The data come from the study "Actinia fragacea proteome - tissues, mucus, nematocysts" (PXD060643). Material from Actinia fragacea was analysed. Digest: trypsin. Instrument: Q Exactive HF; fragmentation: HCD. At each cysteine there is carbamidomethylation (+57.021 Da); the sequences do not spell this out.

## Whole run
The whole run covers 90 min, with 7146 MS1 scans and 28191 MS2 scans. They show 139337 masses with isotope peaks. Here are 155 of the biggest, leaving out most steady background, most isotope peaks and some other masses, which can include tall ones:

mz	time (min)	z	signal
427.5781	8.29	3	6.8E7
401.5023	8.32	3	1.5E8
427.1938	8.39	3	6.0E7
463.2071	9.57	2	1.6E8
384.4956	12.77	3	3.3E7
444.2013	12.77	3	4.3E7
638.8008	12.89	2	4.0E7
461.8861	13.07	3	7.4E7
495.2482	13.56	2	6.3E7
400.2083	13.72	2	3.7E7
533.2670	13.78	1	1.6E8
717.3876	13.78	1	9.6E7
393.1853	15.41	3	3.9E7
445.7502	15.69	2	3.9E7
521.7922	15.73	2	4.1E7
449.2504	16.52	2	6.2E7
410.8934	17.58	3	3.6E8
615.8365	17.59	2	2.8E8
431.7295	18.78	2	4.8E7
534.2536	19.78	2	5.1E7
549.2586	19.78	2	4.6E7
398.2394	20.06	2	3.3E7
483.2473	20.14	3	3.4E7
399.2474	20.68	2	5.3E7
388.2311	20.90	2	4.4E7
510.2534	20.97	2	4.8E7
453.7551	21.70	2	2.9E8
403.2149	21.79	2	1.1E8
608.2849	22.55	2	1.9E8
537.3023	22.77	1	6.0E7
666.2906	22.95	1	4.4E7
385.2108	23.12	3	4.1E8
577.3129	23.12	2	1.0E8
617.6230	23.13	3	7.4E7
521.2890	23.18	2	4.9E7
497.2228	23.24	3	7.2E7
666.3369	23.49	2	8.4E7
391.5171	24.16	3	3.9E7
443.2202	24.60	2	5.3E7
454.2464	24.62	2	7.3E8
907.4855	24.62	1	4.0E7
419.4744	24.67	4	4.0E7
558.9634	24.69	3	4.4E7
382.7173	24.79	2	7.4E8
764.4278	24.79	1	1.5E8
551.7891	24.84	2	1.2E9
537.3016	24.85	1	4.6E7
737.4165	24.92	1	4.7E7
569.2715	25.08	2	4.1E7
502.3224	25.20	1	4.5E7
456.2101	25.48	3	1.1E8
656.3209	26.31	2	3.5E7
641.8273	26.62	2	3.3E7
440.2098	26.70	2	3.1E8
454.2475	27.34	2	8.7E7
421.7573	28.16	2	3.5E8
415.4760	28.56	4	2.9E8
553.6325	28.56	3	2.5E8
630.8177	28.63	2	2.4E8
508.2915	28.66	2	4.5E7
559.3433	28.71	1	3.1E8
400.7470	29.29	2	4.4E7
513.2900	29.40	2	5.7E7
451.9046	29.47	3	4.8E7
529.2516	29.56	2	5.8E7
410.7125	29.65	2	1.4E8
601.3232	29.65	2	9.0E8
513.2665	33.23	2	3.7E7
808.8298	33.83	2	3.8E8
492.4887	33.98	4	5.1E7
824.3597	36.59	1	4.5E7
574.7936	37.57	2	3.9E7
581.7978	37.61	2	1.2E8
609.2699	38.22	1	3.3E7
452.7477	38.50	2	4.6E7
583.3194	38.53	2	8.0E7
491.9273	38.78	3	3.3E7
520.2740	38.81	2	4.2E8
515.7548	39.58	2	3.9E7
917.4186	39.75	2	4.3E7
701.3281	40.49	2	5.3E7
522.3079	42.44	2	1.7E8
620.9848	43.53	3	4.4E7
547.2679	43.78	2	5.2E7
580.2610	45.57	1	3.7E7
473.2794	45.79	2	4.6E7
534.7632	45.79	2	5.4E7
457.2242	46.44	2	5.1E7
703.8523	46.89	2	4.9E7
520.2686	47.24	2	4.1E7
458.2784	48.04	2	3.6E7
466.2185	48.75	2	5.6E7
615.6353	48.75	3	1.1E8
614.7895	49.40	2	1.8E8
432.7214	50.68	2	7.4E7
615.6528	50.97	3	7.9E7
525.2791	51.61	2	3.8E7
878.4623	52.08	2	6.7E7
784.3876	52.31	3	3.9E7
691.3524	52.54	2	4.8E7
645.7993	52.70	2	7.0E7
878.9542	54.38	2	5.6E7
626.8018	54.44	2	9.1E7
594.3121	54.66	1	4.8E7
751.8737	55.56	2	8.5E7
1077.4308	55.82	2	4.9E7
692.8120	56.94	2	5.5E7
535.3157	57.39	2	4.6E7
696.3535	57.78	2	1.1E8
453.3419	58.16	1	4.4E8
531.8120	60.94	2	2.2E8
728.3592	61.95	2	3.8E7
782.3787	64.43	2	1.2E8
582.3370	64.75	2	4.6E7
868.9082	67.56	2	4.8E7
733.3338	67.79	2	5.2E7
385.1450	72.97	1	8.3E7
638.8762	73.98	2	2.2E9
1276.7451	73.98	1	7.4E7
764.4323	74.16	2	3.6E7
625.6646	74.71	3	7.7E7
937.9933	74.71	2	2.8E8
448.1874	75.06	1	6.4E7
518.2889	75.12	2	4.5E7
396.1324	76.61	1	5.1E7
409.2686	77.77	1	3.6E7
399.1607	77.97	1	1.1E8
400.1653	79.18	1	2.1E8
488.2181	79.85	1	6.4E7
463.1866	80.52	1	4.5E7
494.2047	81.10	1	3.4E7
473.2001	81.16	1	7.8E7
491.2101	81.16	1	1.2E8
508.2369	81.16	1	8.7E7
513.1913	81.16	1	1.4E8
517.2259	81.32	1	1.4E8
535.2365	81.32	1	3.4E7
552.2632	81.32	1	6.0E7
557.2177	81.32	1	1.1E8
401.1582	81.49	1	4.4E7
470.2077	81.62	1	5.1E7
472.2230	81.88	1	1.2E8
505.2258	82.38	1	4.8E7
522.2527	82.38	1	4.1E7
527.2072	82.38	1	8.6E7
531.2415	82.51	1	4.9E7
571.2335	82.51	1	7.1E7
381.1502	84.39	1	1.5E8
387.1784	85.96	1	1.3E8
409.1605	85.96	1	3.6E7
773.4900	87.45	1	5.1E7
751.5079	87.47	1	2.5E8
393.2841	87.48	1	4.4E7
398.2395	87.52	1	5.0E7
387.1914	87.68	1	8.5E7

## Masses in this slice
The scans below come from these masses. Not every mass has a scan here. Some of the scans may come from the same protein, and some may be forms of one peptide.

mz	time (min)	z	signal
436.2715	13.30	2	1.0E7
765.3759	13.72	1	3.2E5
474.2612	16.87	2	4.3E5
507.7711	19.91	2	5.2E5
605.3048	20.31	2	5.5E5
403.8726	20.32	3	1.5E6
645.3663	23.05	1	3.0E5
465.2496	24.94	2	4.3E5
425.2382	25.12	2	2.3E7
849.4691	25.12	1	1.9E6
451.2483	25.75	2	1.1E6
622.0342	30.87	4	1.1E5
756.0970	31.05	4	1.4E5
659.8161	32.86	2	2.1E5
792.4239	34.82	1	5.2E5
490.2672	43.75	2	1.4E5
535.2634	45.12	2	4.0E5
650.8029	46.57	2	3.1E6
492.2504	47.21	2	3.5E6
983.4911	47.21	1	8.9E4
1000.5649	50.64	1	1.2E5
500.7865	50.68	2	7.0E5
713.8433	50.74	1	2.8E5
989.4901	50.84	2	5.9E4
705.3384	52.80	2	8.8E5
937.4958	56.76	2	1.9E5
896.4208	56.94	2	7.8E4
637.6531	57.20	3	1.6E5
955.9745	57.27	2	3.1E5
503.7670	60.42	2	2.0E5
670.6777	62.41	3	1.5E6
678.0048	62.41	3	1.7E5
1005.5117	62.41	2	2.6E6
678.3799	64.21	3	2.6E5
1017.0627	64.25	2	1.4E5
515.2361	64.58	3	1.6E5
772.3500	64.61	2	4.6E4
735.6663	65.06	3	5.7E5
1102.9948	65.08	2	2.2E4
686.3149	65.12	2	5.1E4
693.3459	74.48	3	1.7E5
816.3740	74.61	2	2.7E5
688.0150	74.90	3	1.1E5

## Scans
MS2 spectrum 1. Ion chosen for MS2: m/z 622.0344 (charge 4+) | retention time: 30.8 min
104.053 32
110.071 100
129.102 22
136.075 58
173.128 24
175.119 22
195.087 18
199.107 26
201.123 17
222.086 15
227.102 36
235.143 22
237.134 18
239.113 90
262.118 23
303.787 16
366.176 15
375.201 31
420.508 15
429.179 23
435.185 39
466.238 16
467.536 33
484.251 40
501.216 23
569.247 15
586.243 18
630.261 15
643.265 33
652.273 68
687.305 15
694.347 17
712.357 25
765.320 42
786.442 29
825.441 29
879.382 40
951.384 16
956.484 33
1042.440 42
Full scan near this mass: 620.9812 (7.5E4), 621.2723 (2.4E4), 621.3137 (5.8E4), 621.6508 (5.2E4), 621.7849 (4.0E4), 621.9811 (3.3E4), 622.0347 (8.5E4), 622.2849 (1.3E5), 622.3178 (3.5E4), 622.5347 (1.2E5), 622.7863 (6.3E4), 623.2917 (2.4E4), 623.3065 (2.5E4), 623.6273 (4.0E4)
Ions assigned: 484.251: y4, 712.357: y6, 825.441: y7, 956.484: y8, 239.113: b2, 569.247: b5, 951.384: b8, 652.273: b11^2, 435.185: b11^3, 467.536: b12^3, 765.320: b13^2, 466.238: y4-H2O, 694.347: y6-H2O, 586.243: b10-H2O^2, 643.265: b11-H2O^2, 199.107: int(PE-CO), 227.102: int(PE), 237.134: int(VH), 366.176: int(EVH), 104.053: imm. M, 110.071: imm. H
Proposed peptide: THCGIHNMHTNPEMLEVHTQV
Estimated probability: 90%
From: Uncharacterized protein LOC116290232 (LOC116290232, A0A6P8H9G2, Actinia tenebrosa)

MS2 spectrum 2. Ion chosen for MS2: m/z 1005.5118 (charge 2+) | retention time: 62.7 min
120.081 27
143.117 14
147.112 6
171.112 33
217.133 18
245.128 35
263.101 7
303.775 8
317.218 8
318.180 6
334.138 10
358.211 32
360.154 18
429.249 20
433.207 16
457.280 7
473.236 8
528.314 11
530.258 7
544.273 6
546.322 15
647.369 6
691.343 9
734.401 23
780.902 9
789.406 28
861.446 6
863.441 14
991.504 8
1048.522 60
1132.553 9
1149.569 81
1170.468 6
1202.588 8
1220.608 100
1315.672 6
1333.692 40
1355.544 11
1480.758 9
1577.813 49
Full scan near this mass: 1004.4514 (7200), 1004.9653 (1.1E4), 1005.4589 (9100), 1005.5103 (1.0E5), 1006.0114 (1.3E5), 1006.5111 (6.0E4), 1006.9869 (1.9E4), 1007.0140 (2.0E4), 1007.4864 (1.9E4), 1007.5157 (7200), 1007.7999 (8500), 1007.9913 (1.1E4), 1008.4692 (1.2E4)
Ions assigned: 147.112: y1, 317.218: y3, 546.322: y5, 647.369: y6, 734.401: y7, 863.441: y8, 991.504: y9, 1048.522: y10, 1149.569: y11, 1220.608: y12, 1333.692: y13, 1480.758: y14, 1577.813: y15, 789.406: y15^2, 171.112: b2, 318.180: b3, 433.207: b4, 530.258: b5, 861.446: b8, 528.314: y5-H2O, 1132.553: y11-NH3, 1202.588: y12-H2O, 1315.672: y13-H2O, 780.902: y15-NH3^2, 143.117: a2, 217.133: int(PF-CO), 245.128: int(PF), 263.101: int(FD), 334.138: int(AFD), 358.211: int(PFL), 360.154: int(FDP), 429.249: int(PFLA), 473.236: int(DPFL), 120.081: imm. F
Proposed peptide: VAFDPFLATGQESTTQGLK
Estimated probability: 99%
From: Uncharacterized protein LOC116290232 (LOC116290232, A0A6P8H9G2, Actinia tenebrosa)

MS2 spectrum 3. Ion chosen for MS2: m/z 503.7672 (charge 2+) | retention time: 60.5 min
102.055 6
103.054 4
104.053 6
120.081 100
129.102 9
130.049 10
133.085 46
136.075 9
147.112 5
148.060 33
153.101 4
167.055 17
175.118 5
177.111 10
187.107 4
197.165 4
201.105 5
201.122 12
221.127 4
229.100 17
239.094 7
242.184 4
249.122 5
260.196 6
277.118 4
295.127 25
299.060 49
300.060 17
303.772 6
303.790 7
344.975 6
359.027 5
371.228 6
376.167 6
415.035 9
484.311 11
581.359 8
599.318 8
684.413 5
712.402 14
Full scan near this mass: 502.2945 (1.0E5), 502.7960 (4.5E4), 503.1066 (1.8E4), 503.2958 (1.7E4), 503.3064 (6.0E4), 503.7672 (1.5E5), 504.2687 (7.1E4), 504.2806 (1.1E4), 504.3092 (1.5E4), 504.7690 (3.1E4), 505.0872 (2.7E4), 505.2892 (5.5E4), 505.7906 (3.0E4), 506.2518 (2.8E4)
Ions assigned: 148.060: y1, 295.127: y2, 242.184: b2, 371.228: b3, 484.311: b4, 581.359: b5, 712.402: b6, 130.049: y1-H2O, 277.118: y2-H2O, 684.413: a6, 201.105: int(PM-CO), 229.100: int(PM), 376.167: int(PMF), 102.055: imm. E, 104.053: imm. M, 120.081: imm. F
Proposed peptide: KLEIPMFE
Estimated probability: 99%
From: Uncharacterized protein LOC116306924 isoform X3 (LOC116306924, A0A6P8J0F4, Actinia tenebrosa)

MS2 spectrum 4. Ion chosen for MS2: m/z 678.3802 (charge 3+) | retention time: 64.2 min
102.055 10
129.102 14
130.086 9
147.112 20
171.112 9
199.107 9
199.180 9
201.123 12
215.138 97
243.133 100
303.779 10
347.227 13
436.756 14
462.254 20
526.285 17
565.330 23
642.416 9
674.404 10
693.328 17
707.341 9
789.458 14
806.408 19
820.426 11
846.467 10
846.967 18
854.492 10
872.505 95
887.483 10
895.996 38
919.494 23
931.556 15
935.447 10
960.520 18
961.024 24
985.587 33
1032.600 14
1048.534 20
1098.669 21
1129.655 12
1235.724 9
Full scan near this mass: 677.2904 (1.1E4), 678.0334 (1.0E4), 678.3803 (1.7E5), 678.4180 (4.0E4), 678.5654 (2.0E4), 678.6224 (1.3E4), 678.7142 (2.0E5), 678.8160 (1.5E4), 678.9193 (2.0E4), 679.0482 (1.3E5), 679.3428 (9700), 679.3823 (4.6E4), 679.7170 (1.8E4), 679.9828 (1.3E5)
Ions assigned: 147.112: y1, 347.227: y3, 462.254: y4, 674.404: y6, 872.505: y8, 436.756: y8^2, 985.587: y9, 1098.669: y10, 1235.724: y11, 846.467: y15^2, 895.996: y16^2, 960.520: y17^2, 243.133: b2, 935.447: b8, 1048.534: b9, 129.102: y1-H2O, 130.086: y1-NH3, 854.492: y8-H2O, 887.483: y16-NH3^2, 215.138: a2, 171.112: int(PT-CO), 199.107: int(PT), 201.123: int(TV), 526.285: int(PTLVD), 102.055: imm. E, 846.967: y15^2+i, 961.024: y17^2+i
Proposed peptide: IEVDVQNHLIPTLVDTVK
Estimated probability: 99%
From: Uncharacterized protein LOC116295292 (LOC116295292, A0A6P8HU51, Actinia tenebrosa)

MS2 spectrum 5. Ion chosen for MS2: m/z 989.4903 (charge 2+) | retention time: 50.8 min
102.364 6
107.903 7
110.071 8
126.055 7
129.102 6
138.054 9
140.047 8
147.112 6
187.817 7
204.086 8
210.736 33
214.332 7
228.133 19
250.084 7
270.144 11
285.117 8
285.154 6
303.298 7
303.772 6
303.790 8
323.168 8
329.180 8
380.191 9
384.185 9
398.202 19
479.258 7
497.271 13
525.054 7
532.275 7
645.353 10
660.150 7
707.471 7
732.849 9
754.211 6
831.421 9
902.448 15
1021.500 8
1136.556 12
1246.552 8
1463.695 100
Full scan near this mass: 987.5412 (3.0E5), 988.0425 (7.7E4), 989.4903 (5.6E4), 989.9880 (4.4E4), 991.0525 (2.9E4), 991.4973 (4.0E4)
Ions assigned: 147.112: y1, 532.275: y5, 645.353: y6, 831.421: y8, 902.448: y9, 1136.556: y11, 1463.695: y14, 228.133: b2, 329.180: b3, 129.102: y1-H2O, 398.202: b4-H2O, 497.271: b5-H2O, 285.154: int(ING)
Proposed peptide: LNTSVPTESFAGEINGE[Methyl]AK
Estimated probability: 85%
Runners-up: anything else - 15%
From: Protein MIX23 (LOC116289922, A0A6P8HCC2, Actinia tenebrosa)

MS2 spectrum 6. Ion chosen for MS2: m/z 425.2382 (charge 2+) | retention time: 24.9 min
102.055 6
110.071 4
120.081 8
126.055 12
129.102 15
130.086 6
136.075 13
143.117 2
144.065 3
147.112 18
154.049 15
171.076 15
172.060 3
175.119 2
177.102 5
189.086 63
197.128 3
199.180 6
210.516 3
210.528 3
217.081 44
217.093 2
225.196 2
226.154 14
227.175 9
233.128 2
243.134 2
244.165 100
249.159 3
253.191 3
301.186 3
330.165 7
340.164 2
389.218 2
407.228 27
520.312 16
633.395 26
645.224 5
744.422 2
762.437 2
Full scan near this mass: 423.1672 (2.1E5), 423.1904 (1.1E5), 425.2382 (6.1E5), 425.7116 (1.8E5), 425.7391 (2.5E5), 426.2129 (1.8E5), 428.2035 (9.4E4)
Ions assigned: 147.112: y1, 244.165: y2, 407.228: y3, 520.312: y4, 633.395: y5, 762.437: y6, 217.081: b2, 330.165: b3, 129.102: y1-H2O, 130.086: y1-NH3, 226.154: y2-H2O, 389.218: y3-H2O, 744.422: y6-H2O, 189.086: a2, 199.180: int(IL-CO), 227.175: int(IL), 243.134: int(EI), 102.055: imm. E, 136.075: imm. Y
Proposed peptide: SEILYPK
Estimated probability: 99%
From: Endothelin-converting enzyme 1-like (LOC116290222, A0A6P8HK68, Actinia tenebrosa)

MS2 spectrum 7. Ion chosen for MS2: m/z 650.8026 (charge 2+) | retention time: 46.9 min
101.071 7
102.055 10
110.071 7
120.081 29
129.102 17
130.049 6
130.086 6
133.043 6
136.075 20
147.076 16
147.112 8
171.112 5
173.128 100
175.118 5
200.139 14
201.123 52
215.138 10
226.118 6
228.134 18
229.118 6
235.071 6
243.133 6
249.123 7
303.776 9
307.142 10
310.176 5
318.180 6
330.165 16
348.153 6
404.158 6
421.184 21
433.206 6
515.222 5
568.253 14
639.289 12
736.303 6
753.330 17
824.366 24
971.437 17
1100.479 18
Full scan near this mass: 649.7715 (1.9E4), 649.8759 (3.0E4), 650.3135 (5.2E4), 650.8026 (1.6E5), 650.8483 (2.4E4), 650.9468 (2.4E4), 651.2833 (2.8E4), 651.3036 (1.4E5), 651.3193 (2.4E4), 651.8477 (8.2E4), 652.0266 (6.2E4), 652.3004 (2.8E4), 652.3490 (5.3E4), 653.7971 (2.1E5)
Ions assigned: 147.112: y1, 307.142: y2, 421.184: y3, 568.253: y4, 639.289: y5, 753.330: y6, 824.366: y7, 971.437: y8, 1100.479: y9, 201.123: b2, 330.165: b3, 129.102: y1-H2O, 130.086: y1-NH3, 404.158: y3-NH3, 736.303: y6-NH3, 173.128: a2, 215.138: int(IE-CO), 243.133: int(IE), 348.153: int(EFA), 102.055: imm. E, 120.081: imm. F, 133.043: imm. C(cam)
Proposed peptide: SIEFANAFNCK
Estimated probability: 99%
From: Endothelin-converting enzyme 1-like (LOC116290222, A0A6P8HK68, Actinia tenebrosa)

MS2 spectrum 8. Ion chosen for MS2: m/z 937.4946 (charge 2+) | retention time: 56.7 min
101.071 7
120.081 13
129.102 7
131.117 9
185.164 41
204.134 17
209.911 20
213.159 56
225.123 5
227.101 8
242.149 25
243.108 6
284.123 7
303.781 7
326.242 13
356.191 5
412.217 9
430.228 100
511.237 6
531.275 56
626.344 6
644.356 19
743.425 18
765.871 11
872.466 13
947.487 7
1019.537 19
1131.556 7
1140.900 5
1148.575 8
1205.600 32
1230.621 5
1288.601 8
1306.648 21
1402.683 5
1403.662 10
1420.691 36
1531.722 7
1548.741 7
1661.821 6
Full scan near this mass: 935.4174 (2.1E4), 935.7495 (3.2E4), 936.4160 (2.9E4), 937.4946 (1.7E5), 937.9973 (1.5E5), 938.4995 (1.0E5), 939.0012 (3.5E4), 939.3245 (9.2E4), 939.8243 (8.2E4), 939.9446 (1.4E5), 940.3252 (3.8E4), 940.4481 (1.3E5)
Ions assigned: 204.134: y2, 430.228: y4, 531.275: y5, 644.356: y6, 743.425: y7, 872.466: y8, 1019.537: y9, 1148.575: y10, 1205.600: y11, 1306.648: y12, 1420.691: y13, 1548.741: y14, 1661.821: y15, 213.159: b2, 326.242: b3, 1131.556: b10, 1230.621: b11, 129.102: y1-H2O, 412.217: y4-H2O, 626.344: y6-H2O, 1402.683: y13-H2O, 1403.662: y13-NH3, 1531.722: y14-NH3, 765.871: y14-H2O^2, 185.164: a2, 227.101: int(PE), 242.149: int(LQ), 243.108: int(QN), 284.123: int(PEG), 356.191: int(LQN), 101.071: imm. Q, 120.081: imm. F
Proposed peptide: VILQNTGEFQ[Deamidated]VITPEGK
Estimated probability: 99%
From: Protein FAM151A-like (LOC116290934, A0A6P8HDZ8, Actinia tenebrosa)

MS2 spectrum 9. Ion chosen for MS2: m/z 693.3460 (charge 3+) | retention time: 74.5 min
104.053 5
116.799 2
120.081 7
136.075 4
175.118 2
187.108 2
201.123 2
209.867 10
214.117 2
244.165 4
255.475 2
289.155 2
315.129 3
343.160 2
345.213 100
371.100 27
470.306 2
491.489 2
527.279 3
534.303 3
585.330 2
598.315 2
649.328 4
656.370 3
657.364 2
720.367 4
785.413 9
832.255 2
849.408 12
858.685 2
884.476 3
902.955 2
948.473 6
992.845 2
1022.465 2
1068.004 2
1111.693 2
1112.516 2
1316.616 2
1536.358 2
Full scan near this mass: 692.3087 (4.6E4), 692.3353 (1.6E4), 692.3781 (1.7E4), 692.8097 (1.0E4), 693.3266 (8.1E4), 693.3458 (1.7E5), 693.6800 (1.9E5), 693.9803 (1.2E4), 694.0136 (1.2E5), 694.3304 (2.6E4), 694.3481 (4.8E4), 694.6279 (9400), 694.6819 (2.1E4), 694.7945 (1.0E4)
Ions assigned: 175.118: y1, 534.303: y4, 649.328: y5, 720.367: y6, 849.408: y7, 948.473: y8, 214.117: b2, 343.160: b3, 527.279: b5, 598.315: b6, 470.306: y4-CH4SO, 585.330: y5-CH4SO, 656.370: y6-CH4SO, 785.413: y7-CH4SO, 884.476: y8-CH4SO, 104.053: imm. M
Proposed peptide: VNEALASSLNMVEADVLM[Oxidation]R
Estimated probability: 99%
From: Protein FAM151A-like (LOC116290934, A0A6P8HDZ8, Actinia tenebrosa)

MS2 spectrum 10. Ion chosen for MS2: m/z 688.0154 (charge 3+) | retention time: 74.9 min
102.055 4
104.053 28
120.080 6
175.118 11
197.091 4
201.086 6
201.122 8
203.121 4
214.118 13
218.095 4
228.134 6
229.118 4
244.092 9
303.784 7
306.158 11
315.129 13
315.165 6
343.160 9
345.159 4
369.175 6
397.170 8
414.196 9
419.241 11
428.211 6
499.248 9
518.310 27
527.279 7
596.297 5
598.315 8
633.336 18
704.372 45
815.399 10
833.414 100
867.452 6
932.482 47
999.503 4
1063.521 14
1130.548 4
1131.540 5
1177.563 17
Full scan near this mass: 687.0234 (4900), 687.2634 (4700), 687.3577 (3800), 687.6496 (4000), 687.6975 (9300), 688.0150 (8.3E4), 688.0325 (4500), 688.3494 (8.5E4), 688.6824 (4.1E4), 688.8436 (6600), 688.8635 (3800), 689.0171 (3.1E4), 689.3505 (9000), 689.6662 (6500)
Compared with scan 9, the neutral mass is about 15.99 Da lighter. Recurring here: that scan's b2, b3, b5, b6 and y1. Shifted by that mass: scan 9's y4 to 518.310, y5 to 633.336, y6 to 704.372, y7 to 833.414, y8 to 932.482.
Ions assigned: 175.118: y1, 306.158: y2, 419.241: y3, 518.310: y4, 633.336: y5, 704.372: y6, 833.414: y7, 932.482: y8, 1063.521: y9, 1177.563: y10, 214.118: b2, 343.160: b3, 414.196: b4, 527.279: b5, 598.315: b6, 999.503: b10, 1130.548: b11, 815.399: y7-H2O, 197.091: b2-NH3, 397.170: b4-NH3, 867.452: b9-H2O, 315.165: a3, 201.086: int(EA), 201.122: int(SL), 228.134: int(LN), 229.118: int(VE), 244.092: int(NE), 315.129: int(NEA), 345.159: int(NMV), 428.211: int(NEAL), 102.055: imm. E, 104.053: imm. M
Proposed peptide: VNEALASSLNMVEADVLMR
Estimated probability: 99%
From: Protein FAM151A-like (LOC116290934, A0A6P8HDZ8, Actinia tenebrosa)

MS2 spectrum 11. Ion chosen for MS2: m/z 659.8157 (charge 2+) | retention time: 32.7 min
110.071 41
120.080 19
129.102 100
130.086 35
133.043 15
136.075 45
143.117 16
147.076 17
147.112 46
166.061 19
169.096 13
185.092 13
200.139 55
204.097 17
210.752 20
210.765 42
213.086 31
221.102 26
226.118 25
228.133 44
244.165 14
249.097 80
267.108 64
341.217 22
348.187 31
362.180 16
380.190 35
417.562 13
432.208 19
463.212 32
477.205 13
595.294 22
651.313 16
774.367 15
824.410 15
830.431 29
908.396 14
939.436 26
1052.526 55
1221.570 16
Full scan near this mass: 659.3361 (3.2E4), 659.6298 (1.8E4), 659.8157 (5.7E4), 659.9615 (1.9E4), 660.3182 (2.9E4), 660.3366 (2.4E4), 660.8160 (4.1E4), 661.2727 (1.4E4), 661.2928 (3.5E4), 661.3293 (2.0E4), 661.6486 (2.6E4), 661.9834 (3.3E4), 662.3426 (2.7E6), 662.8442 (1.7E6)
Ions assigned: no ion series assigned
Proposed peptide: no reliable match

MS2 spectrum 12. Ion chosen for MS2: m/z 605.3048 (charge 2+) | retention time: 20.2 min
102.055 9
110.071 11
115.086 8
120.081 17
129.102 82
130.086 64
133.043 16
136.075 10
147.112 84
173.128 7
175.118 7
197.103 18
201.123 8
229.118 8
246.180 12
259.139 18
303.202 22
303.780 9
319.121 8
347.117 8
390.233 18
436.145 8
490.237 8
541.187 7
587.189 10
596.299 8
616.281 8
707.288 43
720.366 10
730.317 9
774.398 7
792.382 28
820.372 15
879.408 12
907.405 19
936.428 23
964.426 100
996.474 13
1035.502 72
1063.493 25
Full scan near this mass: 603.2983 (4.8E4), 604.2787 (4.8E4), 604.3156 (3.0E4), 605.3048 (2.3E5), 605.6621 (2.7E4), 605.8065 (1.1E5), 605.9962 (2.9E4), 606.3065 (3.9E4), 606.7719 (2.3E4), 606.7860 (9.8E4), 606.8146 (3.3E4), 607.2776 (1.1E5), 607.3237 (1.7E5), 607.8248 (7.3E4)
Ions assigned: 147.112: y1, 246.180: y2, 303.202: y3, 390.233: y4, 720.366: y7, 996.474: y9, 490.237: b4, 707.288: b6, 820.372: b7, 907.405: b8, 964.426: b9, 1063.493: b10, 129.102: y1-H2O, 130.086: y1-NH3, 197.103: b2-NH3, 792.382: a7, 879.408: a8, 936.428: a9, 1035.502: a10, 596.299: precursor-H2O^2, 173.128: int(IS-CO), 201.123: int(IS), 102.055: imm. E, 120.081: imm. F, 133.043: imm. C(cam)
Proposed peptide: GRFEGCISGVK
Estimated probability: 99%
From: EGF and laminin G domain-containing protein-like (LOC116295432, A0A6P8HRT5, Actinia tenebrosa)

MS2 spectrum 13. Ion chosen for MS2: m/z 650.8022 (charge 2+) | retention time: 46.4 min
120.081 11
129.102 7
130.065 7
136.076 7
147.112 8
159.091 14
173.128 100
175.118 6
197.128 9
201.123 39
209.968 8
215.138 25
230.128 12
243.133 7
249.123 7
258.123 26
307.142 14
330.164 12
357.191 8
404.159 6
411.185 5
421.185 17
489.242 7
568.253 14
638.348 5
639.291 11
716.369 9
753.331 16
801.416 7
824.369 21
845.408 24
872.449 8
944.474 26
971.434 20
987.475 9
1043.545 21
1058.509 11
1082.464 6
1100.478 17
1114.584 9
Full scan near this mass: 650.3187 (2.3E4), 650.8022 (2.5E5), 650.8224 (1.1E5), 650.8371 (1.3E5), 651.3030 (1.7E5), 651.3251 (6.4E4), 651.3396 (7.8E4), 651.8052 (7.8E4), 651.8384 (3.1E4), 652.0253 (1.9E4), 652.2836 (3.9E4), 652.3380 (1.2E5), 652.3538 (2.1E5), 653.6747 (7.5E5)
The same precursor as scan 7. Recurring here: scan 7's y2, y3, y4, y5, y6, y7, y8 and y9.
Ions assigned: 147.112: y1, 307.142: y2, 421.185: y3, 568.253: y4, 639.291: y5, 753.331: y6, 824.369: y7, 971.434: y8, 1100.478: y9, 201.123: b2, 330.164: b3, 129.102: y1-H2O, 404.159: y3-NH3, 1082.464: y9-H2O, 173.128: a2, 215.138: int(IE-CO), 243.133: int(IE), 120.081: imm. F
Proposed peptide: SIEFANAFNCK
Estimated probability: 99%
From: Endothelin-converting enzyme 1-like (LOC116290222, A0A6P8HK68, Actinia tenebrosa)

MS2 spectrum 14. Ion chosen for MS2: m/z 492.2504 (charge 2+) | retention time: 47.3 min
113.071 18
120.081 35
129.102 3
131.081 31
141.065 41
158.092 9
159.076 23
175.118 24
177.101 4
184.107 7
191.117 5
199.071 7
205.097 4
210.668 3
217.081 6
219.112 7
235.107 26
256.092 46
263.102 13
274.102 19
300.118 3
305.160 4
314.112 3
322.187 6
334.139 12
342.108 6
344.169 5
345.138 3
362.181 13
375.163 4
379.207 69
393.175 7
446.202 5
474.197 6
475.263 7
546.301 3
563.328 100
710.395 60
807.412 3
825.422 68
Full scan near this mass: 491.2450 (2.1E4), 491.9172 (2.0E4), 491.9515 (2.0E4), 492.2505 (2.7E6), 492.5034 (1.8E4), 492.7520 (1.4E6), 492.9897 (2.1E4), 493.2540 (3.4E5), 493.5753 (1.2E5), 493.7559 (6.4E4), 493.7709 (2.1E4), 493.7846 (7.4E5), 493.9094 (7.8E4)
Ions assigned: 175.118: y1, 322.187: y2, 379.207: y3, 563.328: y5, 710.395: y6, 825.422: y7, 159.076: b2, 274.102: b3, 158.092: y1-NH3, 305.160: y2-NH3, 362.181: y3-NH3, 475.263: y4-NH3, 546.301: y5-NH3, 807.412: y7-H2O, 141.065: b2-H2O, 256.092: b3-H2O, 474.197: b5-H2O, 131.081: a2, 177.101: int(GF-CO), 191.117: int(FA-CO), 199.071: int(TD-H2O), 205.097: int(GF), 217.081: int(TD), 219.112: int(FA), 235.107: int(DF-CO), 263.102: int(DF), 334.139: int(DFA), 120.081: imm. F
Proposed peptide: GTDFAIGFR
Estimated probability: 99%
From: EGF and laminin G domain-containing protein-like (LOC116295432, A0A6P8HRT5, Actinia tenebrosa)

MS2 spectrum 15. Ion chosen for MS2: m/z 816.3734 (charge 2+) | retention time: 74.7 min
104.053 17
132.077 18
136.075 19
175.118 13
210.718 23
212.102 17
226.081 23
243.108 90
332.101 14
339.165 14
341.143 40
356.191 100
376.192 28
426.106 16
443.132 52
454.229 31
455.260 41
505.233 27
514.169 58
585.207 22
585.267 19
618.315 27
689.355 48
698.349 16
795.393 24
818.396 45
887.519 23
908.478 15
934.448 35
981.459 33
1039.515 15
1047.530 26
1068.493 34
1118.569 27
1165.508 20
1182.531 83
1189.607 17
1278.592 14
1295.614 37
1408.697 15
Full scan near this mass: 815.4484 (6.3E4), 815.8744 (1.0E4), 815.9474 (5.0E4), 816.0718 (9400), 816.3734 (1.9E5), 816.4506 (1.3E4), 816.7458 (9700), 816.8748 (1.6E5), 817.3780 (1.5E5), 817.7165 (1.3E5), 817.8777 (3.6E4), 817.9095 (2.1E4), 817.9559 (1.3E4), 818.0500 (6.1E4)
Ions assigned: 934.448: y8, 1047.530: y9, 1118.569: y10, 1189.607: y11, 332.101: b3, 443.132: b4, 514.169: b5, 585.207: b6, 426.106: b4-NH3, 104.053: imm. M
Proposed peptide: CGNQ[Ammonia-loss]AAIMELDDALK
Estimated probability: 40%
Runners-up: anything else - 60%
From: Serine/threonine-protein phosphatase (LOC116308487, A0A6P8J538, Actinia tenebrosa), if the peptide is right

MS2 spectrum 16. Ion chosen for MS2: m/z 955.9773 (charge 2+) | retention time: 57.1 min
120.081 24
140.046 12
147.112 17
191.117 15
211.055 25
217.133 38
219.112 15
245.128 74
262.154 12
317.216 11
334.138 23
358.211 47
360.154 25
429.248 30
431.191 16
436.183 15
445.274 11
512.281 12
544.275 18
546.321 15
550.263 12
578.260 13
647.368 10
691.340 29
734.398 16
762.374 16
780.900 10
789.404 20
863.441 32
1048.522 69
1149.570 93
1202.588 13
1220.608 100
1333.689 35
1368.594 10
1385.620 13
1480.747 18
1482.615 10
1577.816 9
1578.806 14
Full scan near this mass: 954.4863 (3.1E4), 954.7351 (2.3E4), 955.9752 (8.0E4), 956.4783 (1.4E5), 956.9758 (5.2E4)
Against scan 2, this peptide measures about 99.07 Da lighter. The peaks in common include scan 2's y6, y7, y11, y12, y13, y14, y15 and y15^2. Moved by the same mass: that scan's b3 to 219.112 (b2 here), b4 to 334.138 (b3 here), b5 to 431.191 (b4 here), b8 to 762.374 (b7 here).
Ions assigned: 147.112: y1, 317.216: y3, 445.274: y4, 546.321: y5, 647.368: y6, 734.398: y7, 1149.570: y11, 1220.608: y12, 1333.689: y13, 1480.747: y14, 1577.816: y15, 789.404: y15^2, 219.112: b2, 334.138: b3, 431.191: b4, 578.260: b5, 691.340: b6, 762.374: b7, 1202.588: y12-H2O, 780.900: y15-NH3^2, 191.117: a2, 550.263: a5, 217.133: int(PF-CO), 245.128: int(PF), 358.211: int(PFL), 360.154: int(FDP), 429.248: int(PFLA), 120.081: imm. F, 1578.806: y15+i
Proposed peptide: AFDPFLATGQESTTQGLK
Estimated probability: 99%
From: Uncharacterized protein LOC116290232 (LOC116290232, A0A6P8H9G2, Actinia tenebrosa)

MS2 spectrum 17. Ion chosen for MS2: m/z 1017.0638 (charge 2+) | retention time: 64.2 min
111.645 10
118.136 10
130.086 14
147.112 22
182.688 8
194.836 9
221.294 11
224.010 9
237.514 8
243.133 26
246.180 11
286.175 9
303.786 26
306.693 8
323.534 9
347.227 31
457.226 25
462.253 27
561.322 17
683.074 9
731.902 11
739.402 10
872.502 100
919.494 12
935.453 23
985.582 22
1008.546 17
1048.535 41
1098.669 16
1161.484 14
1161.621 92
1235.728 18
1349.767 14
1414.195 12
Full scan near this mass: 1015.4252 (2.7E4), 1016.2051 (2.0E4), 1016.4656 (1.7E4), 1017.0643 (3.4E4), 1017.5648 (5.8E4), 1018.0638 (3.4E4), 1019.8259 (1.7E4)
Same neutral mass as scan 4, in a different charge state and at about the same time. The peaks in common include scan 4's b9, y1, y3, y4, y8, y9, y10 and y11.
Ions assigned: 147.112: y1, 246.180: y2, 347.227: y3, 462.253: y4, 561.322: y5, 872.502: y8, 985.582: y9, 1098.669: y10, 1235.728: y11, 1349.767: y12, 243.133: b2, 457.226: b4, 935.453: b8, 1048.535: b9, 1161.621: b10, 130.086: y1-NH3, 1008.546: precursor-NH3^2
Proposed peptide: IEVDVQNHLIPTLVDTVK
Estimated probability: 99%
From: Uncharacterized protein LOC116295292 (LOC116295292, A0A6P8HU51, Actinia tenebrosa)

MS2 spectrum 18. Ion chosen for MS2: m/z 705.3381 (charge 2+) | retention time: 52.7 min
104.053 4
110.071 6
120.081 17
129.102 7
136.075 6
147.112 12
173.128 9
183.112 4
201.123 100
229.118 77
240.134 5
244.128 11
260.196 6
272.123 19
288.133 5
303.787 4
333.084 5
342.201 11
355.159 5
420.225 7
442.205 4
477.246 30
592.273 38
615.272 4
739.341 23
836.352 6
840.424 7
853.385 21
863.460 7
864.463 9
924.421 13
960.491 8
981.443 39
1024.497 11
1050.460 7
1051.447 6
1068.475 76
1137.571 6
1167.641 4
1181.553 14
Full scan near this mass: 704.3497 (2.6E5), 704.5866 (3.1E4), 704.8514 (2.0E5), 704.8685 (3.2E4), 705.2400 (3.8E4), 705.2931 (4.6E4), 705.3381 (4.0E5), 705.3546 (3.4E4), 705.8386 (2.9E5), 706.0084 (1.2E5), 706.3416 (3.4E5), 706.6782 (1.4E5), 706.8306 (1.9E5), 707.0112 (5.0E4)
Ions assigned: 147.112: y1, 260.196: y2, 420.225: y3, 477.246: y4, 592.273: y5, 739.341: y6, 853.385: y7, 924.421: y8, 981.443: y9, 1068.475: y10, 1181.553: y11, 229.118: b2, 342.201: b3, 129.102: y1-H2O, 836.352: y7-NH3, 1050.460: y10-H2O, 1051.447: y10-NH3, 201.123: a2, 333.084: int(N[Deamidated]GC), 120.081: imm. F
Proposed peptide: DIISGANFN[Deamidated]GCLK
Estimated probability: 99%
From: EGF and laminin G domain-containing protein-like (LOC116295432, A0A6P8HRT5, Actinia tenebrosa)

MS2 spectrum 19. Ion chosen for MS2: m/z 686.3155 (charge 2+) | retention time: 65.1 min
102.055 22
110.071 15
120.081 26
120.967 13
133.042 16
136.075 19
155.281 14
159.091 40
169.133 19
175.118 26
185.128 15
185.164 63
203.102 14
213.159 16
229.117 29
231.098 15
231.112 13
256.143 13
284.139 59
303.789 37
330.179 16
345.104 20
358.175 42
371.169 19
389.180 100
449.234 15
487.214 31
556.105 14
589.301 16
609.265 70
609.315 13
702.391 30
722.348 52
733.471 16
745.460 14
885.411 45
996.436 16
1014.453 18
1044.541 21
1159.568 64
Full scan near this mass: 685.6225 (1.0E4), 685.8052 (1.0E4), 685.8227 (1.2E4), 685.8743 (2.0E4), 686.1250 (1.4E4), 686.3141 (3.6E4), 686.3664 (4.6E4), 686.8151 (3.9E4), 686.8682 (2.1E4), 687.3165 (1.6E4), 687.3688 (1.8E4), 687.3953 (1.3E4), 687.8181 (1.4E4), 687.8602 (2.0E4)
Ions assigned: 449.234: y4, 609.265: y5, 722.348: y6, 885.411: y7, 1014.453: y8, 358.175: b3, 487.214: b4, 996.436: y8-H2O, 231.112: a2, 330.179: a3, 102.055: imm. E, 120.081: imm. F, 133.042: imm. C(cam), 136.075: imm. Y
Proposed peptide: [Gln->pyro-Glu]-QFVEYLCTNSK
Estimated probability: 99%
From: EGF and laminin G domain-containing protein-like (LOC116295432, A0A6P8HRT5, Actinia tenebrosa)

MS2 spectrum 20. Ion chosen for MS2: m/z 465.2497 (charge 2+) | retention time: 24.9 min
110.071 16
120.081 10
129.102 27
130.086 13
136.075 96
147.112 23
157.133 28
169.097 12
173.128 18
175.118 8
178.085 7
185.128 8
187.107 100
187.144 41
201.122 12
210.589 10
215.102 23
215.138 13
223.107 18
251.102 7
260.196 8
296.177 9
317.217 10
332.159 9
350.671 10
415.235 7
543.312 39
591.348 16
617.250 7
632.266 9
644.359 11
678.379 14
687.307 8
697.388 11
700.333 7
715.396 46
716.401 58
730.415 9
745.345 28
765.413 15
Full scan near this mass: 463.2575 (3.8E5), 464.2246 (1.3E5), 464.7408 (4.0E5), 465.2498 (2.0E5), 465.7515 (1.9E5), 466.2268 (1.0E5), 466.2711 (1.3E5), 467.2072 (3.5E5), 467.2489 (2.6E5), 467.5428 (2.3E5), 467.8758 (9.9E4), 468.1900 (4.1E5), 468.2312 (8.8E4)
Ions assigned: 147.112: y1, 260.196: y2, 317.217: y3, 543.312: y5, 644.359: y6, 715.396: y7, 215.102: b2, 129.102: y1-H2O, 130.086: y1-NH3, 697.388: y7-H2O, 187.107: a2
Proposed peptide: DVATPEGLK
Estimated probability: 99%
From: Lysosomal alpha-glucosidase-like (LOC116308764, A0A6P8J4W8, Actinia tenebrosa)

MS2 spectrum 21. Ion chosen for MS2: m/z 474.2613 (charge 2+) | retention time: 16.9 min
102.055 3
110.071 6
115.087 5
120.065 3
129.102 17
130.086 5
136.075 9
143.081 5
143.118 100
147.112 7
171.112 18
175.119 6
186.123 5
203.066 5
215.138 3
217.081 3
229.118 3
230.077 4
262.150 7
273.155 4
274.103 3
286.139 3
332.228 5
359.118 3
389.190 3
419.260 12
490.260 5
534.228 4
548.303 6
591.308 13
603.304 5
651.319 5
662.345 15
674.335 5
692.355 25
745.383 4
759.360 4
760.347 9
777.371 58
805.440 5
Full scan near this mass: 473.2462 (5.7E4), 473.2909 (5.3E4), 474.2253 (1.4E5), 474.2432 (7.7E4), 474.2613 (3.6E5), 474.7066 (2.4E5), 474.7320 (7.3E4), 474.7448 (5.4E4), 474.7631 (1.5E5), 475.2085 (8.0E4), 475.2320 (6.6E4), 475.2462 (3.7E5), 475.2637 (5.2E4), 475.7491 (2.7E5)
Ions assigned: 175.119: y1, 262.150: y2, 490.260: y4, 591.308: y5, 692.355: y6, 805.440: y7, 143.081: b2, 115.087: a2, 102.055: imm. E
Proposed peptide: AAITTVESR
Estimated probability: 99%
From: Lysosomal alpha-glucosidase-like (LOC116308764, A0A6P8J4W8, Actinia tenebrosa)

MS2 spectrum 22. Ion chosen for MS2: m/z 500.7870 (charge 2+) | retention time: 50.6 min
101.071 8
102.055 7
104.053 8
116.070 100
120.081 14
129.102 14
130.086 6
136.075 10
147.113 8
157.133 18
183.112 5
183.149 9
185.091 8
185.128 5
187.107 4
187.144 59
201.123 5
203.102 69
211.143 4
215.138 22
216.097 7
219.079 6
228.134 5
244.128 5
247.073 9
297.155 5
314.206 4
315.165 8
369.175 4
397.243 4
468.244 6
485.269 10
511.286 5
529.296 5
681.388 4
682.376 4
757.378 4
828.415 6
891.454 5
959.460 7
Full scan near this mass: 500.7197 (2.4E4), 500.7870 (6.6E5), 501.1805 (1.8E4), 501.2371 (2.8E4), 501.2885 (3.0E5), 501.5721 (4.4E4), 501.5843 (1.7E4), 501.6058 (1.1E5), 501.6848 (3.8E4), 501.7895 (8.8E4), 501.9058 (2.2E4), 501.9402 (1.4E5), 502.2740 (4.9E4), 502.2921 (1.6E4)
Ions assigned: 116.070: y1, 203.102: y2, 215.138: b2, 314.206: b3, 529.296: b5, 185.091: y2-H2O, 397.243: b4-H2O, 511.286: b5-H2O, 681.388: b7-H2O, 682.376: b7-NH3, 187.144: a2, 183.112: int(VT-H2O), 187.107: int(VS), 201.123: int(VT), 216.097: int(TN), 228.134: int(NI), 244.128: int(GVS), 297.155: int(VTN-H2O), 315.165: int(VTN)
Proposed peptide: TIVTNIGVSP
Estimated probability: 99%
From: Uncharacterized protein LOC116290232 (LOC116290232, A0A6P8H9G2, Actinia tenebrosa)

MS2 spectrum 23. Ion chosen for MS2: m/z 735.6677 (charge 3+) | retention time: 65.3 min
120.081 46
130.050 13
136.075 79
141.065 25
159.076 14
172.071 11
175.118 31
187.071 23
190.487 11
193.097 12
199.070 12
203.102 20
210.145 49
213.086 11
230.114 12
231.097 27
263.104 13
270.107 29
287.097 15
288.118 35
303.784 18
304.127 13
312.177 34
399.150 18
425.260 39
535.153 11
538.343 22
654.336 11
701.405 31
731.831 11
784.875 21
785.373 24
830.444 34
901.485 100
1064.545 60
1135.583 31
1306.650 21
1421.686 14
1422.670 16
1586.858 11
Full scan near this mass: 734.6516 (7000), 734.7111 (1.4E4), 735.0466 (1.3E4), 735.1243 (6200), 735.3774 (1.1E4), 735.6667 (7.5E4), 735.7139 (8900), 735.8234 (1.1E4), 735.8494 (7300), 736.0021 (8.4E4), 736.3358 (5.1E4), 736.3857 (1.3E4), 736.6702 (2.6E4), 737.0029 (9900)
Ions assigned: 175.118: y1, 312.177: y2, 425.260: y3, 538.343: y4, 701.405: y5, 830.444: y6, 901.485: y7, 1064.545: y8, 1135.583: y9, 1306.650: y11, 1421.686: y12, 784.875: y13^2, 187.071: b2, 288.118: b3, 270.107: b3-H2O, 399.150: b4-H2O, 159.076: a2, 172.071: int(GN), 203.102: int(TE-CO), 213.086: int(TE-H2O), 231.097: int(TE), 263.104: int(FD), 287.097: int(DGN), 120.081: imm. F, 136.075: imm. Y, 785.373: y13^2+i
Proposed peptide: ADTEGYFDGNAYAEYLLHR
Estimated probability: 99%
From: EGF and laminin G domain-containing protein-like (LOC116295432, A0A6P8HRT5, Actinia tenebrosa)

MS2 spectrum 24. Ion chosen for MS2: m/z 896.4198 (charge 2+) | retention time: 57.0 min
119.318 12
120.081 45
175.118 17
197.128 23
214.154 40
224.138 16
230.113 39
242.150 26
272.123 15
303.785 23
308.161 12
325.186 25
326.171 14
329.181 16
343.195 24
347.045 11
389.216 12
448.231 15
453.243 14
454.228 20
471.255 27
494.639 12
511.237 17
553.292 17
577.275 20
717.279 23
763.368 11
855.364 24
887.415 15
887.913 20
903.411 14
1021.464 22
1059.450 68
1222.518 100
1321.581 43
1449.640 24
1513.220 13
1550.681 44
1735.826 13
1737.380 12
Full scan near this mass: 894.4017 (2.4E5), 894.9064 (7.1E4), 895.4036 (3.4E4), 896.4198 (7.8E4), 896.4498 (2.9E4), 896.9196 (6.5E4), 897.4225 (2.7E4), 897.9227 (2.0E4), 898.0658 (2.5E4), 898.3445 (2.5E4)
Ions assigned: 175.118: y1, 448.231: y3, 577.275: y4, 855.364: y6, 1059.450: y8, 1222.518: y9, 1321.581: y10, 1449.640: y11, 1550.681: y12, 242.150: b2, 343.195: b3, 471.255: b4, 224.138: b2-H2O, 325.186: b3-H2O, 326.171: b3-NH3, 453.243: b4-H2O, 454.228: b4-NH3, 553.292: b5-NH3, 214.154: a2, 887.415: precursor-H2O^2, 887.913: precursor-NH3^2, 230.113: int(TQ), 329.181: int(TQV), 120.081: imm. F
Proposed peptide: QITQVYGFYDECLR
Estimated probability: 99%
From: Serine/threonine-protein phosphatase (LOC116308487, A0A6P8J538, Actinia tenebrosa)

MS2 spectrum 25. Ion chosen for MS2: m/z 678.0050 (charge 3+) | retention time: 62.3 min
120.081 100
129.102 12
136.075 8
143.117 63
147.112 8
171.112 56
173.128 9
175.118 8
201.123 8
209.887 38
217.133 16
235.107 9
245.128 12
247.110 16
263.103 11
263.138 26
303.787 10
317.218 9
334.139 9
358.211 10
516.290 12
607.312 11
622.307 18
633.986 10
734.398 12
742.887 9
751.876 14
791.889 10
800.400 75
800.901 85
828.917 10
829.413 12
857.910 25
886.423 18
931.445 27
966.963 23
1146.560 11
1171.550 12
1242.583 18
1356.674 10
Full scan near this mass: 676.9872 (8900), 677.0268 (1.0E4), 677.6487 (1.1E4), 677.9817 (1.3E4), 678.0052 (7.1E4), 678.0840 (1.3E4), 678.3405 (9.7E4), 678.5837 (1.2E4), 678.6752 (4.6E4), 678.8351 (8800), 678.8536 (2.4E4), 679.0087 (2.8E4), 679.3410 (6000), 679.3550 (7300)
Against scan 2, the neutral mass is about 21.98 Da heavier. The peaks in common include that scan's b2, y1, y3 and y7. Shifted by that mass, divided by the ion's charge: that scan's y11 to 1171.550, y12 to 1242.583, y15^2 to 800.400.
Ions assigned: 147.112: y1, 317.218: y3, 734.398: y7, 1171.550: y11, 1242.583: y12, 751.876: y14^2, 800.400: y15^2, 857.910: y16^2, 931.445: y17^2, 966.963: y18^2, 171.112: b2, 129.102: y1-H2O, 791.889: y15-NH3^2, 143.117: a2, 217.133: int(PF-CO), 235.107: int(FD-CO), 245.128: int(PF), 263.103: int(FD), 334.139: int(AFD), 358.211: int(PFL), 120.081: imm. F, 800.901: y15^2+i
Proposed peptide: VAFDPFLATGQESTTQGLK, carrying a sodium ion in place of a proton (+21.982 Da) at an undetermined site
Estimated probability: 90%
From: Uncharacterized protein LOC116290232 (LOC116290232, A0A6P8H9G2, Actinia tenebrosa)

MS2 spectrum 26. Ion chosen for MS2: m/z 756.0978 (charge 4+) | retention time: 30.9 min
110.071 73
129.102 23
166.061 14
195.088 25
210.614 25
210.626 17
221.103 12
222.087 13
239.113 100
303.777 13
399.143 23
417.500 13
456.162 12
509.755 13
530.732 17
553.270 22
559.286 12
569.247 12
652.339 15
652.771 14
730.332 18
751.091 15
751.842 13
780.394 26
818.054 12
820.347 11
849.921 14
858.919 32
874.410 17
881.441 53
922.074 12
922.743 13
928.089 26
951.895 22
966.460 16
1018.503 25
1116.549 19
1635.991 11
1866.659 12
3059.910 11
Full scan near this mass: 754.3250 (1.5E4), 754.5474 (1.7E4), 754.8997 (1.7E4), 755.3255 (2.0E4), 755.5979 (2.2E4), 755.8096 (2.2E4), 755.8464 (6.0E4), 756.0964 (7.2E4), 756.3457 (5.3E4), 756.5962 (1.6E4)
Ions assigned: 553.270: y5, 652.339: y6, 780.394: y7, 881.441: y8, 1018.503: y9, 509.755: y9^2, 559.286: y10^2, 858.919: y15^2, 966.460: y17^2, 874.410: y23^3, 730.332: y25^4, 239.113: b2, 399.143: b3, 456.162: b4, 569.247: b5, 820.347: b7, 951.895: b16^2, 849.921: y15-H2O^2, 221.103: b2-H2O, 751.091: precursor-H2O^4, 110.071: imm. H
Proposed peptide: THCGIHNMHTNPEMLEVHTQVYGTGR picked at isotope +2
Estimated probability: 98%
From: Uncharacterized protein LOC116290232 (LOC116290232, A0A6P8H9G2, Actinia tenebrosa)

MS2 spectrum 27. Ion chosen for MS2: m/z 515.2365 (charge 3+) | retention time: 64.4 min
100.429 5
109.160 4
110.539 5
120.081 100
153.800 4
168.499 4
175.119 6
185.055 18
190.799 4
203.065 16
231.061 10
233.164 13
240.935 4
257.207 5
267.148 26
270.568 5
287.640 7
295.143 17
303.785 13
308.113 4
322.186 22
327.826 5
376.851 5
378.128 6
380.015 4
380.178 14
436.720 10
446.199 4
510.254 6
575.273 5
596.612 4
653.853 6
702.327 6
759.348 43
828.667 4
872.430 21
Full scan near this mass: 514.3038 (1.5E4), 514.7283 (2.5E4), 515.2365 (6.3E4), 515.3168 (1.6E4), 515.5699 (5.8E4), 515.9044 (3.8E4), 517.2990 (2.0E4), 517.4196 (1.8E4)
Ions assigned: 175.119: y1, 322.186: y2, 287.640: y4^2, 702.327: y6, 759.348: y7, 380.178: y7^2, 872.430: y8, 436.720: y8^2, 510.254: y9^2, 231.061: b2, 378.128: b3, 575.273: y10-NH3^2, 203.065: a2, 267.148: int(FF-CO), 295.143: int(FF), 120.081: imm. F
Proposed peptide: DDFFFIGGAHDFR
Estimated probability: 99%
From: EGF and laminin G domain-containing protein-like (LOC116295432, A0A6P8HRT5, Actinia tenebrosa)

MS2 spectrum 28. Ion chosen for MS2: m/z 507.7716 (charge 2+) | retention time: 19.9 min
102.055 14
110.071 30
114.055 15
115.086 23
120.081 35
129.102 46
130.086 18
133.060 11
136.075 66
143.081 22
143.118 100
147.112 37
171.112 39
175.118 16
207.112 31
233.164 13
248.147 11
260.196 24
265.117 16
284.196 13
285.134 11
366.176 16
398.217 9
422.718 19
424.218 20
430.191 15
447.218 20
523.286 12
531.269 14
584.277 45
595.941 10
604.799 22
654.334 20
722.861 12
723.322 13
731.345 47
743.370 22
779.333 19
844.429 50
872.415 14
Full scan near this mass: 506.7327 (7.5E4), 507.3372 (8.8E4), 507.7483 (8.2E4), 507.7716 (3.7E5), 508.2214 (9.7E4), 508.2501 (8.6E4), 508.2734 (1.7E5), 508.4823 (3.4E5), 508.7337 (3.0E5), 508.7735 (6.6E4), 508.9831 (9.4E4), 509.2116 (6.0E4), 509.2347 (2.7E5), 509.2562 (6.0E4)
Ions assigned: 147.112: y1, 447.218: y4, 584.277: y5, 731.345: y6, 366.176: y6^2, 844.429: y7, 422.718: y7^2, 171.112: b2, 284.196: b3, 129.102: y1-H2O, 130.086: y1-NH3, 430.191: y4-NH3, 143.118: a2, 285.134: int(FH), 398.217: int(LFH), 110.071: imm. H, 120.081: imm. F
Proposed peptide: GILFHQGDK
Estimated probability: 99%
From: EGF and laminin G domain-containing protein-like (LOC116295432, A0A6P8HRT5, Actinia tenebrosa)
Probable second peptide in the scan: AAEGYVGGYK (2+), giving 143.081: b2, 424.218: y4, 523.286: y5, 743.370: y7, 872.415: y8

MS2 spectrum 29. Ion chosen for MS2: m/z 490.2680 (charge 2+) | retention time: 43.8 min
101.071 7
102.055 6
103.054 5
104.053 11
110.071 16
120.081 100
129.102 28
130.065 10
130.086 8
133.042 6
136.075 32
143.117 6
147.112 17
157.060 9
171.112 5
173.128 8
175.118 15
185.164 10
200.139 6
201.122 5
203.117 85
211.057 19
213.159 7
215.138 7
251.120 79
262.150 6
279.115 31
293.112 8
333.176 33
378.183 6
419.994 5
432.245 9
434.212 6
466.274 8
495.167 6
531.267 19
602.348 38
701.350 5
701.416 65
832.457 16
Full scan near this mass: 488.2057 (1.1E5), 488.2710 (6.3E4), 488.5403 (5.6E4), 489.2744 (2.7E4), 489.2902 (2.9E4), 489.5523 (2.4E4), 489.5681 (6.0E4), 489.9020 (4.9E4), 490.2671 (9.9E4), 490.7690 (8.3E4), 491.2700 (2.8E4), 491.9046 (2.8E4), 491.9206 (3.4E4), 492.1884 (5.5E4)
Ions assigned: 147.112: y1, 333.176: y3, 432.245: y4, 602.348: y6, 701.416: y7, 832.457: y8, 279.115: b2, 378.183: b3, 129.102: y1-H2O, 130.086: y1-NH3, 251.120: a2, 143.117: int(IG-CO), 171.112: int(IG), 185.164: int(VI-CO), 213.159: int(VI), 102.055: imm. E, 104.053: imm. M, 120.081: imm. F
Proposed peptide: FMVIGVGEK
Estimated probability: 99%
From: Protein FAM151A-like (LOC116290934, A0A6P8HDZ8, Actinia tenebrosa)

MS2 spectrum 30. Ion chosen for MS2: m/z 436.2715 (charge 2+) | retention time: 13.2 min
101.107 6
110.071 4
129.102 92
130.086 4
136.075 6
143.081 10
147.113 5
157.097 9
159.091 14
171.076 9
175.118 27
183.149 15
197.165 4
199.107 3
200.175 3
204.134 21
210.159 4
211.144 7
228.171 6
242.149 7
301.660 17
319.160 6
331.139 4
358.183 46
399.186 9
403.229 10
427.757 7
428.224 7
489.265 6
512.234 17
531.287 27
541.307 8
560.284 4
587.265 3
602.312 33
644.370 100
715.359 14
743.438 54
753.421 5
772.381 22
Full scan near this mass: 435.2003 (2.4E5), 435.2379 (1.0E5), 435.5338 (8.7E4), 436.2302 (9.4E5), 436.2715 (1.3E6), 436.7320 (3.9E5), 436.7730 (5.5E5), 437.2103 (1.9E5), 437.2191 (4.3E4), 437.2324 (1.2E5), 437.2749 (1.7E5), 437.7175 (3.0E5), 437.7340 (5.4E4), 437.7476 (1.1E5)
Ions assigned: 175.118: y1, 403.229: y3, 531.287: y4, 644.370: y5, 743.438: y6, 228.171: b2, 210.159: b2-H2O, 211.144: b2-NH3, 101.107: a1, 200.175: a2, 427.757: precursor-NH3^2
Proposed peptide: KVIQIDR
Estimated probability: 50%
Runners-up: KVLQIDR - 50%
I/L variants: identical fragment masses.
From: Endothelin-converting enzyme 1-like (LOC116290222, A0A6P8HK68, Actinia tenebrosa)

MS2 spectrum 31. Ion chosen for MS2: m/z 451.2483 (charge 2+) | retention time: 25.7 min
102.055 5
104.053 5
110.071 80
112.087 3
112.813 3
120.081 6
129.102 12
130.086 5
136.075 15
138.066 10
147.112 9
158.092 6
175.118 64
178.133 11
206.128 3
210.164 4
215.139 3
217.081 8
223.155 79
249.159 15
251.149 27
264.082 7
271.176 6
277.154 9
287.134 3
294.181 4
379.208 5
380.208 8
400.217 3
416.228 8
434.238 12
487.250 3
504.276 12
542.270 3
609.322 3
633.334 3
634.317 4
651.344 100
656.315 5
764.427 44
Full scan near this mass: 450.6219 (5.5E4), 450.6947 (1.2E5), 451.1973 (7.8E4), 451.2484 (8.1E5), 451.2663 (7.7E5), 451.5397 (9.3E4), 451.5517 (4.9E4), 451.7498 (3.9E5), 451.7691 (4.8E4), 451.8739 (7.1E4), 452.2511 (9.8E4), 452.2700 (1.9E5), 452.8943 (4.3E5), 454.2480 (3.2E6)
Ions assigned: 175.118: y1, 504.276: y4, 651.344: y5, 764.427: y6, 251.149: b2, 158.092: y1-NH3, 287.134: y2-NH3, 400.217: y3-NH3, 487.250: y4-NH3, 633.334: y5-H2O, 634.317: y5-NH3, 380.208: b3-H2O, 223.155: a2, 102.055: imm. E, 110.071: imm. H, 112.087: imm. R-NH3, 120.081: imm. F
Proposed peptide: HIFSLER
Estimated probability: 99%
From: EGF and laminin G domain-containing protein-like (LOC116295432, A0A6P8HRT5, Actinia tenebrosa)

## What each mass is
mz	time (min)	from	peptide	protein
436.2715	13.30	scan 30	KVIQIDR (I or L uncertain)	Endothelin-converting enzyme 1-like (A0A6P8HK68)
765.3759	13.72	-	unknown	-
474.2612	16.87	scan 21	AAITTVESR	Lysosomal alpha-glucosidase-like (A0A6P8J4W8)
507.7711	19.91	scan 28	GILFHQGDK	EGF and laminin G domain-containing protein-like (A0A6P8HRT5)
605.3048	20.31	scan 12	GRFEGCISGVK	EGF and laminin G domain-containing protein-like (A0A6P8HRT5)
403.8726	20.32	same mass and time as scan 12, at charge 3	GRFEGCISGVK	EGF and laminin G domain-containing protein-like (A0A6P8HRT5)
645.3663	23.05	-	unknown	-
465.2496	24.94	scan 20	DVATPEGLK	Lysosomal alpha-glucosidase-like (A0A6P8J4W8)
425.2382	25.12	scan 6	SEILYPK	Endothelin-converting enzyme 1-like (A0A6P8HK68)
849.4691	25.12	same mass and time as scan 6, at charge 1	SEILYPK	Endothelin-converting enzyme 1-like (A0A6P8HK68)
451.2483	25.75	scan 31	HIFSLER	EGF and laminin G domain-containing protein-like (A0A6P8HRT5)
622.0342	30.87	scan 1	THCGIHNMHTNPEMLEVHTQV	Uncharacterized protein LOC116290232 (A0A6P8H9G2)
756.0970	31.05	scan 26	THCGIHNMHTNPEMLEVHTQVYGTGR picked at isotope +2	Uncharacterized protein LOC116290232 (A0A6P8H9G2)
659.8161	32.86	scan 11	unknown	-
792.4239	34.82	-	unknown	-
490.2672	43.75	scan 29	FMVIGVGEK	Protein FAM151A-like (A0A6P8HDZ8)
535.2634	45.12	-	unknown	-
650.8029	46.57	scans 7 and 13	SIEFANAFNCK	Endothelin-converting enzyme 1-like (A0A6P8HK68)
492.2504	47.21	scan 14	GTDFAIGFR	EGF and laminin G domain-containing protein-like (A0A6P8HRT5)
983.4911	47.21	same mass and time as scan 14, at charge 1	GTDFAIGFR	EGF and laminin G domain-containing protein-like (A0A6P8HRT5)
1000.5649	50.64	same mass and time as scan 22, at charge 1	TIVTNIGVSP	Uncharacterized protein LOC116290232 (A0A6P8H9G2)
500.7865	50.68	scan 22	TIVTNIGVSP	Uncharacterized protein LOC116290232 (A0A6P8H9G2)
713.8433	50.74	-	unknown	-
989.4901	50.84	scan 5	LNTSVPTESFAGEINGE[Methyl]AK	Protein MIX23 (A0A6P8HCC2)
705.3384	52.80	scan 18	DIISGANFN[Deamidated]GCLK	EGF and laminin G domain-containing protein-like (A0A6P8HRT5)
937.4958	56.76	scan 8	VILQNTGEFQ[Deamidated]VITPEGK	Protein FAM151A-like (A0A6P8HDZ8)
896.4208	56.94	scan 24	QITQVYGFYDECLR	Serine/threonine-protein phosphatase (A0A6P8J538)
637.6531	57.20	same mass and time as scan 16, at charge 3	AFDPFLATGQESTTQGLK	Uncharacterized protein LOC116290232 (A0A6P8H9G2)
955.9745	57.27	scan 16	AFDPFLATGQESTTQGLK	Uncharacterized protein LOC116290232 (A0A6P8H9G2)
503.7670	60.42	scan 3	KLEIPMFE	Uncharacterized protein LOC116306924 isoform X3 (A0A6P8J0F4)
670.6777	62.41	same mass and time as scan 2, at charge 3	VAFDPFLATGQESTTQGLK	Uncharacterized protein LOC116290232 (A0A6P8H9G2)
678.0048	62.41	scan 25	VAFDPFLATGQESTTQGLK + a sodium ion in place of a proton (+21.982 Da) (site open)	Uncharacterized protein LOC116290232 (A0A6P8H9G2)
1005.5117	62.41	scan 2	VAFDPFLATGQESTTQGLK	Uncharacterized protein LOC116290232 (A0A6P8H9G2)
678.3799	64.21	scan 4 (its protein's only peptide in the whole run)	IEVDVQNHLIPTLVDTVK	Uncharacterized protein LOC116295292 (A0A6P8HU51) (rests on one peptide)
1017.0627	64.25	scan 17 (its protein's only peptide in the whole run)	IEVDVQNHLIPTLVDTVK	Uncharacterized protein LOC116295292 (A0A6P8HU51) (rests on one peptide)
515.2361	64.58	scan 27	DDFFFIGGAHDFR	EGF and laminin G domain-containing protein-like (A0A6P8HRT5)
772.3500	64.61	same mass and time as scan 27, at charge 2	DDFFFIGGAHDFR	EGF and laminin G domain-containing protein-like (A0A6P8HRT5)
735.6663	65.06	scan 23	ADTEGYFDGNAYAEYLLHR	EGF and laminin G domain-containing protein-like (A0A6P8HRT5)
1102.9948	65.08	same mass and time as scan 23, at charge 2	ADTEGYFDGNAYAEYLLHR	EGF and laminin G domain-containing protein-like (A0A6P8HRT5)
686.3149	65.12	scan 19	[Gln->pyro-Glu]-QFVEYLCTNSK	EGF and laminin G domain-containing protein-like (A0A6P8HRT5)
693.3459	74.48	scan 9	VNEALASSLNMVEADVLM[Oxidation]R	Protein FAM151A-like (A0A6P8HDZ8)
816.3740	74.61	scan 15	CGNQ[Ammonia-loss]AAIMELDDALK (only a guess)	Serine/threonine-protein phosphatase (A0A6P8J538), if the peptide is right
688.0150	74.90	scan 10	VNEALASSLNMVEADVLMR	Protein FAM151A-like (A0A6P8HDZ8)

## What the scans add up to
- Scans 1, 2, 16, 22, 25 and 26: 5 peptides of Uncharacterized protein LOC116290232 (LOC116290232, A0A6P8H9G2, Actinia tenebrosa). These scans cover residues 31-40, 118-136 and 151-176 of its 236 residues.
- Scans 6, 7, 13 and 30: 3 peptides of Endothelin-converting enzyme 1-like (LOC116290222, A0A6P8HK68, Actinia tenebrosa). These scans cover residues 22-28, 130-136 and 512-522 of its 543 residues.
- Scans 8, 9, 10 and 29: 3 peptides of Protein FAM151A-like (LOC116290934, A0A6P8HDZ8, Actinia tenebrosa). These scans cover residues 57-75, 389-405 and 461-469 of its 512 residues.
- Scans 12, 14, 18, 19, 23, 27, 28 and 31: 8 peptides of EGF and laminin G domain-containing protein-like (LOC116295432, A0A6P8HRT5, Actinia tenebrosa). These scans cover residues 22-40, 153-165, 169-181, 524-534, 679-687, 880-888, 948-954 and 994-1004 of its 1158 residues.
- Scans 20 and 21: 2 peptides of Lysosomal alpha-glucosidase-like (LOC116308764, A0A6P8J4W8, Actinia tenebrosa). These scans cover residues 240-248 and 777-785 of its 905 residues.